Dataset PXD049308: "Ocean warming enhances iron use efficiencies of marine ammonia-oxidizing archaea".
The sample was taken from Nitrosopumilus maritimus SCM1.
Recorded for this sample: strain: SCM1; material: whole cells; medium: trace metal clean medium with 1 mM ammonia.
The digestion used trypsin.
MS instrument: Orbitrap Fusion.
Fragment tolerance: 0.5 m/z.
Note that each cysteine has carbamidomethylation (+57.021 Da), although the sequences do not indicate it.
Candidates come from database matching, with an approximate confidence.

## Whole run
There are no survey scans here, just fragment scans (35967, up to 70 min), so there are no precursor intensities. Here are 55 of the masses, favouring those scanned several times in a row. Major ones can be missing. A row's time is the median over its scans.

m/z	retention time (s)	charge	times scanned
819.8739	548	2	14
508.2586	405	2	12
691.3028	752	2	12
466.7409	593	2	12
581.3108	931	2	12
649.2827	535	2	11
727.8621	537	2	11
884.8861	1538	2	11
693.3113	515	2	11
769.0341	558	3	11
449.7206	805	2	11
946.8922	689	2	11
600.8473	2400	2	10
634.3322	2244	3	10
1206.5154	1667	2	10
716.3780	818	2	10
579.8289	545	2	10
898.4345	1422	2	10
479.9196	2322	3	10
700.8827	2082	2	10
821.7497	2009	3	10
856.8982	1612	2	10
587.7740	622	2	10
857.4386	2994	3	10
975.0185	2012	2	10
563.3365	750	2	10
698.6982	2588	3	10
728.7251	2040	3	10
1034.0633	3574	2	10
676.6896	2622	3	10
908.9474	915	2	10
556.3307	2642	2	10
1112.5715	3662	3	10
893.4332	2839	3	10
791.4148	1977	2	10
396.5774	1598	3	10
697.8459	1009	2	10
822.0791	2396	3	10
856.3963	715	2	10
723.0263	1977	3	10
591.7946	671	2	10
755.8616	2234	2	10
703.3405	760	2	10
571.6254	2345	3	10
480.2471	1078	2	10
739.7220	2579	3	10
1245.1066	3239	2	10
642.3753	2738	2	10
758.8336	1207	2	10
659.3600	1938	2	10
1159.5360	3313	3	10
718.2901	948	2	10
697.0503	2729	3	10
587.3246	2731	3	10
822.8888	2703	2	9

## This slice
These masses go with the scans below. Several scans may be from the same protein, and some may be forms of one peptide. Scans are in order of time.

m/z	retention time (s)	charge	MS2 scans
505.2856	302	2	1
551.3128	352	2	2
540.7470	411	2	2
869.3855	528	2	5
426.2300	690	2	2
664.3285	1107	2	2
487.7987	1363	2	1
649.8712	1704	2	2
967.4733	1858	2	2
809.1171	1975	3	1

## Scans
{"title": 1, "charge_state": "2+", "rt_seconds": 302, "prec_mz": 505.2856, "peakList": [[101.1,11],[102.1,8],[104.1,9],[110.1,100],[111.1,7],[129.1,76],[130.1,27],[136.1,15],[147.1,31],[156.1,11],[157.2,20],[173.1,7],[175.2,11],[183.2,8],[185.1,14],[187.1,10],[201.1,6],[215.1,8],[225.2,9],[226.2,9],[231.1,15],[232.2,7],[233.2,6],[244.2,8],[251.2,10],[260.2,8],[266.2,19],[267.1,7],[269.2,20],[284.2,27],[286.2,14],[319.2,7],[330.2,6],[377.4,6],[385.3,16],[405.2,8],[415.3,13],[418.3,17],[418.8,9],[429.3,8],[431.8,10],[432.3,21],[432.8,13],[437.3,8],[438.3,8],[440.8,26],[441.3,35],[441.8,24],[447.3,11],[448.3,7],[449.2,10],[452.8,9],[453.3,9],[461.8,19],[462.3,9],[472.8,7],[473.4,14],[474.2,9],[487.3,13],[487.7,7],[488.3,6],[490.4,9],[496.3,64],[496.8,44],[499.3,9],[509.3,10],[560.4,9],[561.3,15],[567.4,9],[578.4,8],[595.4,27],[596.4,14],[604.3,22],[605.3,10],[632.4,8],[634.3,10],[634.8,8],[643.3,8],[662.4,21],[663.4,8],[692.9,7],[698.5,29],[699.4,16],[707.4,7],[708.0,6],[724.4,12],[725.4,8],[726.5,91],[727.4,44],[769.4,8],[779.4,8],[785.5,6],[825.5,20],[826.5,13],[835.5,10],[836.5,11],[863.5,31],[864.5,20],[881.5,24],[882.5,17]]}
Candidate peptides: {"ERPIVMHK": "99%"}
From: Peptidase M24 (Nmar_1724, A9A2U3)
Annotation: 147.1 (y1), 284.2 (y2), 415.3 (y3), 724.4 (y6), 440.8 (y7++), 286.2 (b2), 595.4 (b5), 726.5 (b6), 863.5 (b7), 129.1 (y1-H2O), 266.2 (y2-H2O), 707.4 (y6-NH3), 269.2 (b2-NH3), 578.4 (b5-NH3), 104.1 (immonium M), 110.1 (immonium H), 596.4 (b5 M+1), 727.4 (b6 M+1), 864.5 (b7 M+1)

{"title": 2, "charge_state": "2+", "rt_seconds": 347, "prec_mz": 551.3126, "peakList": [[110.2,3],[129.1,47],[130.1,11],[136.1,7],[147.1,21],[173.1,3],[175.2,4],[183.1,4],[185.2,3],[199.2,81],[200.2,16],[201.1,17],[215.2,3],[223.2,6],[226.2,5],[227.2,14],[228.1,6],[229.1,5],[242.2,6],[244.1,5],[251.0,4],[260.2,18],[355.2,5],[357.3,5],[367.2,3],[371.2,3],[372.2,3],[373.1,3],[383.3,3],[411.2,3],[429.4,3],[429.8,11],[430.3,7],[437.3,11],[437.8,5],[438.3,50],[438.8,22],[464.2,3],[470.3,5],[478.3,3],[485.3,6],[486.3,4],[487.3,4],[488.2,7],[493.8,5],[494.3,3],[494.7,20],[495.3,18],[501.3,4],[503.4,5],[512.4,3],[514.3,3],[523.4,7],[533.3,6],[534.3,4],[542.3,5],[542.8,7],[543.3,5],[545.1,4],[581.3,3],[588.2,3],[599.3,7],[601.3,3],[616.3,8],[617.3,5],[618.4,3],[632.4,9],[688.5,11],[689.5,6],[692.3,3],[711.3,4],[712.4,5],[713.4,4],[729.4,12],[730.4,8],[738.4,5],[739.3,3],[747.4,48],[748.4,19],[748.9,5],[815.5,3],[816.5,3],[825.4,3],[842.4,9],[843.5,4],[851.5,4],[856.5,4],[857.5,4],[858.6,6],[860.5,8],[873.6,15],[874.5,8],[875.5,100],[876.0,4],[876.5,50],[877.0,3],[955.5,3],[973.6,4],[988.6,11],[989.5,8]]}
Candidate peptides: {"IIKDENEIK": "99%"}
From: Peptidase M24 (Nmar_1724, A9A2U3)
Annotation: 147.1 (y1), 260.2 (y2), 503.4 (y4), 632.4 (y5), 747.4 (y6), 875.5 (y7), 438.3 (y7++), 988.6 (y8), 494.7 (y8++), 227.2 (b2), 355.2 (b3), 470.3 (b4), 599.3 (b5), 842.4 (b7), 955.5 (b8), 129.1 (y1-H2O), 242.2 (y2-H2O), 371.2 (y3-H2O), 485.3 (y4-H2O), 729.4 (y6-H2O), 825.4 (b7-NH3), 199.2 (a2), 748.4 (y6 M+1), 843.5 (b7 M+1), 989.5 (y8 M+1)

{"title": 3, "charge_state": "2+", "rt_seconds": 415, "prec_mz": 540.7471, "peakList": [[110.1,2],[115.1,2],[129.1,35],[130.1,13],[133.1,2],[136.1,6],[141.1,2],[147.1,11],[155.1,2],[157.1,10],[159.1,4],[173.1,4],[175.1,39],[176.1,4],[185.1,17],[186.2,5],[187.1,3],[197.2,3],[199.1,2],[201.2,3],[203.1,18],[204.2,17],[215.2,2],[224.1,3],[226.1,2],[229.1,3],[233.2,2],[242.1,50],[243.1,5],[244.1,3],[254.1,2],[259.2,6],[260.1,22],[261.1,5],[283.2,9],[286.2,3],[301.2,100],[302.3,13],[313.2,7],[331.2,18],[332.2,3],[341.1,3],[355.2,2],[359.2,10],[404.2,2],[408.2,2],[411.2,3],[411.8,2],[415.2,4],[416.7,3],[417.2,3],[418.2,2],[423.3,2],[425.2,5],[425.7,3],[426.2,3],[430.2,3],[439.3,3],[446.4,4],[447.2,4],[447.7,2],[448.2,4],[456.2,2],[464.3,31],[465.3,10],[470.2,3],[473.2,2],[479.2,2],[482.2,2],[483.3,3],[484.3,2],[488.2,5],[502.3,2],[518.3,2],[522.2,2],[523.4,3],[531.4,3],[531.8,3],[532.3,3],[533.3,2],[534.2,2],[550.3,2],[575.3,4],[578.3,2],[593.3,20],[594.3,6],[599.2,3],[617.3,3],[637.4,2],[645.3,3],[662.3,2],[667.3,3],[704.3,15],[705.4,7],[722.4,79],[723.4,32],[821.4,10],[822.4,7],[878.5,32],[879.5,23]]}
Candidate peptides: {"DSGVEEYPGK": "99%"}
From: Uncharacterized protein (Nmar_1704, A9A2S3)
Annotation: 147.1 (y1), 204.2 (y2), 301.2 (y3), 464.3 (y4), 593.3 (y5), 722.4 (y6), 821.4 (y7), 878.5 (y8), 203.1 (b2), 260.1 (b3), 359.2 (b4), 488.2 (b5), 617.3 (b6), 129.1 (y1-H2O), 283.2 (y3-H2O), 575.3 (y5-H2O), 704.3 (y6-H2O), 185.1 (b2-H2O), 242.1 (b3-H2O), 341.1 (b4-H2O), 470.2 (b5-H2O), 599.2 (b6-H2O), 175.1 (a2), 331.2 (a4), 136.1 (immonium Y), 465.3 (y4 M+1), 594.3 (y5 M+1), 723.4 (y6 M+1), 879.5 (y8 M+1)

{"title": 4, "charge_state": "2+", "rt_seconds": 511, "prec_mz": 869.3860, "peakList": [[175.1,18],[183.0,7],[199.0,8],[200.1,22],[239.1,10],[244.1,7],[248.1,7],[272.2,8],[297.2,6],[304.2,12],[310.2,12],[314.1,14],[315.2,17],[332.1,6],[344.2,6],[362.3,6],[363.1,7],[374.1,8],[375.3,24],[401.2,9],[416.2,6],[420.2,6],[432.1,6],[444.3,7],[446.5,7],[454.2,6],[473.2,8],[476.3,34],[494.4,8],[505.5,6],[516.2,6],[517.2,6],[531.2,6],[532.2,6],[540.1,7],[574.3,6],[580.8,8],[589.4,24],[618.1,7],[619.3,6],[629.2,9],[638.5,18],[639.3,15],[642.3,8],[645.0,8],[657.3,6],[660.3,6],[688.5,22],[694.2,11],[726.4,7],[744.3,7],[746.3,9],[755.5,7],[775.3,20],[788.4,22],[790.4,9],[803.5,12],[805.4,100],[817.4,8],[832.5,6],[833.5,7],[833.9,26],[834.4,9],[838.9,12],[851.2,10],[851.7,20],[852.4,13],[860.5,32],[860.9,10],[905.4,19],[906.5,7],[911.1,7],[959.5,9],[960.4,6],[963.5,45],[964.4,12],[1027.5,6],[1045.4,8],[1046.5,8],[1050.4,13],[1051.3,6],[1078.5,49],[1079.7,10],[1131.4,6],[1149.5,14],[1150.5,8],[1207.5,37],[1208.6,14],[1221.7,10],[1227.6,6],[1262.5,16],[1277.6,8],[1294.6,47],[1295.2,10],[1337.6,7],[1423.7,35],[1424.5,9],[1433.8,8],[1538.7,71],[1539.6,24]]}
Candidate peptides: {"AKDESEDCDVITAER": "99%"}
From: Peptidase M24 (Nmar_1724, A9A2U3)
Annotation: 175.1 (y1), 304.2 (y2), 375.3 (y3), 476.3 (y4), 589.4 (y5), 688.5 (y6), 803.5 (y7), 963.5 (y8), 1078.5 (y9), 1207.5 (y10), 1294.6 (y11), 1423.7 (y12), 1538.7 (y13), 833.9 (y14++), 200.1 (b2), 315.2 (b3), 444.3 (b4), 660.3 (b6), 775.3 (b7), 1050.4 (b9), 1149.5 (b10), 1262.5 (b11), 1277.6 (y11-NH3), 183.0 (b2-NH3), 297.2 (b3-H2O), 642.3 (b6-H2O), 1131.4 (b10-H2O), 416.2 (a4), 860.5 (prec-H2O++), 964.4 (y8 M+1), 1051.3 (b9 M+1), 1079.7 (y9 M+1), 1150.5 (b10 M+1), 1208.6 (y10 M+1), 1539.6 (y13 M+1)

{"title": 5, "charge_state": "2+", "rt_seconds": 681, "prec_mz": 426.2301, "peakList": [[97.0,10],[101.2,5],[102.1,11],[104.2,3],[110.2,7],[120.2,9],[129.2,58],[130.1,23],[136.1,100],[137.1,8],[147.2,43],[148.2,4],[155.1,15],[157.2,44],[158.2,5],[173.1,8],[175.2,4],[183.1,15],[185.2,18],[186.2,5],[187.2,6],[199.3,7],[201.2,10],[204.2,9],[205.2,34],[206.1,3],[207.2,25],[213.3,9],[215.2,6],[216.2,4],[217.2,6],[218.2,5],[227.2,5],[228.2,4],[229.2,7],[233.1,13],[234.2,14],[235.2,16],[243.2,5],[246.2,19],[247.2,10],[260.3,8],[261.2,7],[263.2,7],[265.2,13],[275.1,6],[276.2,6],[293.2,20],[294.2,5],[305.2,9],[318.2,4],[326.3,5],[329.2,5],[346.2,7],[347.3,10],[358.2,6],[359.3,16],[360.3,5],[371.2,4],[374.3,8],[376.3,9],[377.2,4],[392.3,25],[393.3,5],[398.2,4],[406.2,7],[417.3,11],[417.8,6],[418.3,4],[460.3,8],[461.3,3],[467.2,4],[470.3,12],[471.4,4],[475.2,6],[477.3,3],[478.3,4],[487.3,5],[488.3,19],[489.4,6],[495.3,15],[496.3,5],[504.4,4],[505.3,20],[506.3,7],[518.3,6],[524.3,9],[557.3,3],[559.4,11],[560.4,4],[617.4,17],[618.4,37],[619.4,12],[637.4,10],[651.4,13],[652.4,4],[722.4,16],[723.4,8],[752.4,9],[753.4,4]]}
Candidate peptides: {"EAYEIVK": "99%"}
From: Peptidase M24 (Nmar_1724, A9A2U3)
Annotation: 147.2 (y1), 246.2 (y2), 359.3 (y3), 488.3 (y4), 651.4 (y5), 722.4 (y6), 201.2 (b2), 129.2 (y1-H2O), 229.2 (y2-NH3), 470.3 (y4-H2O), 183.1 (b2-H2O), 346.2 (b3-H2O), 475.2 (b4-H2O), 102.1 (a1), 173.1 (a2), 417.3 (prec-H2O++), 136.1 (immonium Y), 360.3 (y3 M+1), 489.4 (y4 M+1), 652.4 (y5 M+1), 723.4 (y6 M+1)

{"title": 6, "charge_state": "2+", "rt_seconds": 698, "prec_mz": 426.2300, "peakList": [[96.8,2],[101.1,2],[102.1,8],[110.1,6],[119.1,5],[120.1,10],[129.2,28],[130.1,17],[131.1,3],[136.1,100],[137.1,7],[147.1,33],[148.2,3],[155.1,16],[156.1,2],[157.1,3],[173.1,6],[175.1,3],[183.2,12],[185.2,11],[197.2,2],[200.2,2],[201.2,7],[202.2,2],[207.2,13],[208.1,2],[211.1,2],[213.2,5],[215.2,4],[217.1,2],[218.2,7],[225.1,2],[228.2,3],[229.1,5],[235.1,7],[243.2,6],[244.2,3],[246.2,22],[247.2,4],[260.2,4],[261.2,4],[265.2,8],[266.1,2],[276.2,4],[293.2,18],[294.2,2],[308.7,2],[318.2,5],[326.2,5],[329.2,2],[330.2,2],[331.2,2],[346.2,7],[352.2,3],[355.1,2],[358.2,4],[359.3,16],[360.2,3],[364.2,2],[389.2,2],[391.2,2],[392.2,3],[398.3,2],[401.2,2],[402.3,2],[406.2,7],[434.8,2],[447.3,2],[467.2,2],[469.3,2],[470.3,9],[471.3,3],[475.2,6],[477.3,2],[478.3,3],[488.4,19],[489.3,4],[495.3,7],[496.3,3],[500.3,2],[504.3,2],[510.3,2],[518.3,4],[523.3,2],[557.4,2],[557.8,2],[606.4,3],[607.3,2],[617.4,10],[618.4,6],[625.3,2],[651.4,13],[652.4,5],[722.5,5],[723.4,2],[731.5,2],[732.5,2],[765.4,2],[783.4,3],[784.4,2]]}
The same precursor as scan 5 and at about the same time. Recurring here: scan 5's b2, y1, y2, y3, y4, y5 and y6.
Candidate peptides: {"EAYEIVK": "99%"}
From: Peptidase M24 (Nmar_1724, A9A2U3)
Annotation: 147.1 (y1), 246.2 (y2), 359.3 (y3), 488.4 (y4), 651.4 (y5), 722.5 (y6), 201.2 (b2), 364.2 (b3), 606.4 (b5), 129.2 (y1-H2O), 228.2 (y2-H2O), 470.3 (y4-H2O), 183.2 (b2-H2O), 346.2 (b3-H2O), 475.2 (b4-H2O), 102.1 (a1), 173.1 (a2), 136.1 (immonium Y), 360.2 (y3 M+1), 489.3 (y4 M+1), 652.4 (y5 M+1), 723.4 (y6 M+1)

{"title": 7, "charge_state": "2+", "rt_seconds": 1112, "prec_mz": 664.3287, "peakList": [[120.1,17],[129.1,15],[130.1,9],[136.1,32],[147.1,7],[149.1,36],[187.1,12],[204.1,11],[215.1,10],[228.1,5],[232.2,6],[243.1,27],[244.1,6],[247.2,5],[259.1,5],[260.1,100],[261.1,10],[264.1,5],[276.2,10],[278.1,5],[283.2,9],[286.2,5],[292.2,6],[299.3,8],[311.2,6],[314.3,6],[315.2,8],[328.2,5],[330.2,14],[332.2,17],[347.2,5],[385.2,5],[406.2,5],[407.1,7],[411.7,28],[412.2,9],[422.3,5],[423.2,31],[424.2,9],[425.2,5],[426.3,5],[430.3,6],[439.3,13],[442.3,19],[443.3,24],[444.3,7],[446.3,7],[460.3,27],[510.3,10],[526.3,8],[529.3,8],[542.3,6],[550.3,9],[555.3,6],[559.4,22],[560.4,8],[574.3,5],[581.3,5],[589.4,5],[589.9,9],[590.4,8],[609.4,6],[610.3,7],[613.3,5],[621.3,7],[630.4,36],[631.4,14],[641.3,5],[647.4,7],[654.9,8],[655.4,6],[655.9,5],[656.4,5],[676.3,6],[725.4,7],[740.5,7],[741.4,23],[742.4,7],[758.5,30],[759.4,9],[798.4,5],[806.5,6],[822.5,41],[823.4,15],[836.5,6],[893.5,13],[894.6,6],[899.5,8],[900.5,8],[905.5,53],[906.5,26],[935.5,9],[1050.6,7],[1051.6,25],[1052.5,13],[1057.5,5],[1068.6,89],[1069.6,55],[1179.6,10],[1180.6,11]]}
Candidate peptides: {"MQYFQAVQQGK": "99%"}
From: Uncharacterized protein (Nmar_1704, A9A2S3)
Annotation: 147.1 (y1), 204.1 (y2), 332.2 (y3), 460.3 (y4), 559.4 (y5), 630.4 (y6), 758.5 (y7), 905.5 (y8), 1068.6 (y9), 260.1 (b2), 423.2 (b3), 129.1 (y1-H2O), 187.1 (y2-NH3), 314.3 (y3-H2O), 315.2 (y3-NH3), 442.3 (y4-H2O), 443.3 (y4-NH3), 613.3 (y6-NH3), 740.5 (y7-H2O), 741.4 (y7-NH3), 1051.6 (y9-NH3), 1179.6 (y10-NH3), 243.1 (b2-NH3), 406.2 (b3-NH3), 232.2 (a2), 655.4 (prec-H2O++), 120.1 (immonium F), 136.1 (immonium Y), 424.2 (b3 M+1), 444.3 (y4-NH3 M+1), 560.4 (y5 M+1), 631.4 (y6 M+1), 742.4 (y7-NH3 M+1), 759.4 (y7 M+1), 906.5 (y8 M+1), 1052.5 (y9-NH3 M+1), 1069.6 (y9 M+1)

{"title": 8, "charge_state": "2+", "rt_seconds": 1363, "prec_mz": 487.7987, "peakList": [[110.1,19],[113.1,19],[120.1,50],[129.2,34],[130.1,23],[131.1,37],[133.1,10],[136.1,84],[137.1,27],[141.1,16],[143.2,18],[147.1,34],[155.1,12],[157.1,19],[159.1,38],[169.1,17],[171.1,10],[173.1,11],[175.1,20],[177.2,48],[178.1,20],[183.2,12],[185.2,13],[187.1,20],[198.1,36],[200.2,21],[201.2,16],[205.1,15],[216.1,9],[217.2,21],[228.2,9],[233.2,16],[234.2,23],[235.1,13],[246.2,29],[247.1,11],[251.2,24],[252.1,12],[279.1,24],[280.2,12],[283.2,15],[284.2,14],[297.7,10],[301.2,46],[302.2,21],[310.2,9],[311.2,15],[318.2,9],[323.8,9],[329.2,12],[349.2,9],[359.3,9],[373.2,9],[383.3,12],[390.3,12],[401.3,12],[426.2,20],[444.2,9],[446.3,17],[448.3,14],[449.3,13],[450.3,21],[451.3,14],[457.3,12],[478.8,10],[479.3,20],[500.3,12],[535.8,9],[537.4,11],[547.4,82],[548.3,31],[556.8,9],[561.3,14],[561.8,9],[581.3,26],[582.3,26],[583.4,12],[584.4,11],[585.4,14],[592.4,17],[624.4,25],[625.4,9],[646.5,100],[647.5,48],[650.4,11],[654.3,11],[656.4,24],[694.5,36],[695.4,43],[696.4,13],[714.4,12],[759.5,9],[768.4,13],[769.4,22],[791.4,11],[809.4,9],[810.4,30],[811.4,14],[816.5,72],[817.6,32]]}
Candidate peptides: {"GTGLVTSLVK": "99%"}
From: Peptidase M24 (Nmar_1724, A9A2U3)
Annotation: 147.1 (y1), 246.2 (y2), 359.3 (y3), 446.3 (y4), 547.4 (y5), 646.5 (y6), 759.5 (y7), 816.5 (y8), 159.1 (b2), 216.1 (b3), 329.2 (b4), 129.2 (y1-H2O), 228.2 (y2-H2O), 141.1 (b2-H2O), 198.1 (b3-H2O), 311.2 (b4-H2O), 131.1 (a2), 301.2 (a4), 478.8 (prec-H2O++), 548.3 (y5 M+1), 647.5 (y6 M+1), 817.6 (y8 M+1)

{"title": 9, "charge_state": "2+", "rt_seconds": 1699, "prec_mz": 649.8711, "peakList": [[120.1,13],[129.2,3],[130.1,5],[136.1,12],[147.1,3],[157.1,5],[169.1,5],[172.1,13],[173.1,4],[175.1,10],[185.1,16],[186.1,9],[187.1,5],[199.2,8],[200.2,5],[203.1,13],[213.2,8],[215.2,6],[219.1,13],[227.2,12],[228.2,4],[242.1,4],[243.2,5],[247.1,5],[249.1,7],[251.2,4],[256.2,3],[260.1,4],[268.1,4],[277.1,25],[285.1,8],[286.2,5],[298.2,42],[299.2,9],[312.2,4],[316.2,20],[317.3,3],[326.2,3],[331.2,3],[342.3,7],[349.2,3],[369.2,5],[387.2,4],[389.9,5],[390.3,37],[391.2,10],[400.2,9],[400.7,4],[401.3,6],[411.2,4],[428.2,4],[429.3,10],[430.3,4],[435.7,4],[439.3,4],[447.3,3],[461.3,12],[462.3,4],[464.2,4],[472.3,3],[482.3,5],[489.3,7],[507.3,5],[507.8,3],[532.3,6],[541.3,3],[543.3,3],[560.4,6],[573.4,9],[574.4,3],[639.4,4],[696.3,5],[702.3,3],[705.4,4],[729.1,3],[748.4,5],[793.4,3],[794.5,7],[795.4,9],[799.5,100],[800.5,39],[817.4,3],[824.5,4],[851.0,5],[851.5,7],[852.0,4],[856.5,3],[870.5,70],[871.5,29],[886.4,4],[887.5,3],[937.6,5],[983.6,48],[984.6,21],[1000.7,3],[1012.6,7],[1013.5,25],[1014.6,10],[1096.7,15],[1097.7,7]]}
Candidate peptides: {"TTIIAPELEVGR": "99%"}
From: Peptidase M24 (Nmar_1724, A9A2U3)
Annotation: 331.2 (y3), 573.4 (y5), 702.3 (y6), 799.5 (y7), 400.2 (y7++), 870.5 (y8), 983.6 (y9), 1096.7 (y10), 203.1 (b2), 316.2 (b3), 429.3 (b4), 215.2 (y2-NH3), 185.1 (b2-H2O), 298.2 (b3-H2O), 411.2 (b4-H2O), 482.3 (b5-H2O), 472.3 (a5), 175.1 (y1 or a2), 430.3 (b4 M+1), 574.4 (y5 M+1), 800.5 (y7 M+1), 871.5 (y8 M+1), 984.6 (y9 M+1), 1097.7 (y10 M+1)

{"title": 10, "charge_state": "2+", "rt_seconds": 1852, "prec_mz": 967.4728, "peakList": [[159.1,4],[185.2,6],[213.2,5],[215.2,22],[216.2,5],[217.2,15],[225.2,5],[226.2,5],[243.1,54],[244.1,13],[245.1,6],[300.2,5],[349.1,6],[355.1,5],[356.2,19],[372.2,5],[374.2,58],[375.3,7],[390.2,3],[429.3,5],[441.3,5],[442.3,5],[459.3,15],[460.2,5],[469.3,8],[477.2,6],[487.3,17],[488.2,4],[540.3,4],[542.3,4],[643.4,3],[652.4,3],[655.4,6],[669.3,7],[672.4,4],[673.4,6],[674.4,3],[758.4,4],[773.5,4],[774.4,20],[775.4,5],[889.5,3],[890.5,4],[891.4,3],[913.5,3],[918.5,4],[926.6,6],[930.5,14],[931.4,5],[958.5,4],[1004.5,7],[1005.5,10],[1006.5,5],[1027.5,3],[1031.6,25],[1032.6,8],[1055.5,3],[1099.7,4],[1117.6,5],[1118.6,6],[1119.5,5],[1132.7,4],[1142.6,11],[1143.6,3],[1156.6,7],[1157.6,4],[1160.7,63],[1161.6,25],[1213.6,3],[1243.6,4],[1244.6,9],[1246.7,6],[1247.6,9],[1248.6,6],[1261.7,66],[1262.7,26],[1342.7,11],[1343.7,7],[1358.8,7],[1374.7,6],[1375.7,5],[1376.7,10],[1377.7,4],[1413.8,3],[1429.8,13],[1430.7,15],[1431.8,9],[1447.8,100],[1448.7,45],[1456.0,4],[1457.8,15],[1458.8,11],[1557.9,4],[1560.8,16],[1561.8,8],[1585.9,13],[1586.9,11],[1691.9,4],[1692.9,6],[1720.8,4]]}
Candidate peptides: {"EIMIWTETRPTVQNES": "99%"}
From: Uncharacterized protein (Nmar_1704, A9A2S3)
Annotation: 349.1 (y3), 477.2 (y4), 930.5 (y8), 1031.6 (y9), 1261.7 (y11), 1447.8 (y12), 1560.8 (y13), 1691.9 (y14), 243.1 (b2), 374.2 (b3), 487.3 (b4), 673.4 (b5), 1004.5 (b8), 1358.8 (b11), 1457.8 (b12), 1585.9 (b13), 217.2 (y2-H2O), 913.5 (y8-NH3), 1243.6 (y11-H2O), 1244.6 (y11-NH3), 1430.7 (y12-NH3), 225.2 (b2-H2O), 356.2 (b3-H2O), 469.3 (b4-H2O), 655.4 (b5-H2O), 215.2 (a2), 459.3 (a4), 1132.7 (a9), 1557.9 (a13), 774.4 (y7 or b6), 1142.6 (b9-H2O or y10-H2O), 1160.7 (y10 or b9), 1429.8 (y12-H2O or a12), 958.5 (prec-H2O++), 159.1 (immonium W), 375.3 (b3 M+1), 488.2 (b4 M+1), 674.4 (b5 M+1), 931.4 (y8 M+1), 1032.6 (y9 M+1), 1262.7 (y11 M+1), 1431.8 (y12-NH3 M+1), 1448.7 (y12 M+1), 1458.8 (b12 M+1), 1561.8 (y13 M+1), 1586.9 (b13 M+1)

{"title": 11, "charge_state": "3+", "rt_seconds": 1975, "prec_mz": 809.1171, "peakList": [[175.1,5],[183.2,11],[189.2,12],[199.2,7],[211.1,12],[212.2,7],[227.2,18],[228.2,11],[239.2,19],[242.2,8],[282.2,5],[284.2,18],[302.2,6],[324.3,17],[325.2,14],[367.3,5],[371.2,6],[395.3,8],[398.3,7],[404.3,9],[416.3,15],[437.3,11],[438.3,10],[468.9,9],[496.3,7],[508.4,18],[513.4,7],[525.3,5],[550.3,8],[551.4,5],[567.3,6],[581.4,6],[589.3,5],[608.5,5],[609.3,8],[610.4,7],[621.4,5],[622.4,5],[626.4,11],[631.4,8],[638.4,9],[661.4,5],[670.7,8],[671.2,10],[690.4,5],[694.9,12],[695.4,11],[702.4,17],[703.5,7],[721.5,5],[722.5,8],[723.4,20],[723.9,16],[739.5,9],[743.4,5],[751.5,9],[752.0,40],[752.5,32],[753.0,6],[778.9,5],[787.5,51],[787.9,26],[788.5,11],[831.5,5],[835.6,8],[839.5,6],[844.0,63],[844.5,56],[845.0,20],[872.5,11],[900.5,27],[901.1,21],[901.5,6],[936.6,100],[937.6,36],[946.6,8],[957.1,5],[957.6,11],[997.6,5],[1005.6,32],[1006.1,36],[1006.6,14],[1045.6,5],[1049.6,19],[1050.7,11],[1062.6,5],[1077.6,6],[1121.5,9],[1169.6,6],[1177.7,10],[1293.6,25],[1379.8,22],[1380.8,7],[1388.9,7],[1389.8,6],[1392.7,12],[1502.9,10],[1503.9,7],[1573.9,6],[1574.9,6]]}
Candidate peptides: {"STLNPLIIAGGPNGALPHAQVTQR": "99%"}
From: Peptidase M24 (Nmar_1724, A9A2U3)
Annotation: 175.1 (y1), 404.3 (y3), 631.4 (y5), 702.4 (y6), 839.5 (y7), 936.6 (y8), 468.9 (y8++), 1049.6 (y9), 1177.7 (y11), 589.3 (y11++), 1388.9 (y13), 694.9 (y13++), 723.4 (y14++), 1502.9 (y15), 752.0 (y15++), 1573.9 (y16), 787.5 (y16++), 844.0 (y17++), 900.5 (y18++), 957.1 (y19++), 1005.6 (y20++), 1169.6 (y23++), 189.2 (b2), 302.2 (b3), 416.3 (b4), 513.4 (b5), 626.4 (b6), 739.5 (b7), 284.2 (b3-H2O), 398.3 (b4-H2O), 496.3 (b5-NH3), 608.5 (b6-H2O), 609.3 (b6-NH3), 721.5 (b7-H2O), 722.5 (b7-NH3), 703.5 (y6 M+1), 937.6 (y8 M+1), 1050.7 (y9 M+1), 1389.8 (y13 M+1), 1503.9 (y15 M+1), 1574.9 (y16 M+1)

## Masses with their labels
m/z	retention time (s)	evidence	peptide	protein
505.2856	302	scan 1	ERPIVMHK	Peptidase M24 (A9A2U3)
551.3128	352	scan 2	IIKDENEIK	Peptidase M24 (A9A2U3)
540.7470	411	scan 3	DSGVEEYPGK	Uncharacterized protein (A9A2S3)
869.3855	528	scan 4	AKDESEDCDVITAER	Peptidase M24 (A9A2U3)
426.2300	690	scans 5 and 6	EAYEIVK	Peptidase M24 (A9A2U3)
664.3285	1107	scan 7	MQYFQAVQQGK	Uncharacterized protein (A9A2S3)
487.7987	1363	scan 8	GTGLVTSLVK	Peptidase M24 (A9A2U3)
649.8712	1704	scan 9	TTIIAPELEVGR	Peptidase M24 (A9A2U3)
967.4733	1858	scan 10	EIMIWTETRPTVQNES	Uncharacterized protein (A9A2S3)
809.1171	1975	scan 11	STLNPLIIAGGPNGALPHAQVTQR	Peptidase M24 (A9A2U3)

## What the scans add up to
- Scans 1, 2, 4, 5, 6, 8, 9 and 11: 7 peptides of Peptidase M24 (Nmar_1724, A9A2U3). These scans cover residues 48-84, 123-131, 180-203, 241-247 and 339-346 of its 354 residues.
- Scans 3, 7 and 10: 3 peptides of Uncharacterized protein (Nmar_1704, A9A2S3). These scans cover residues 1-11 and 91-116 of its 116 residues.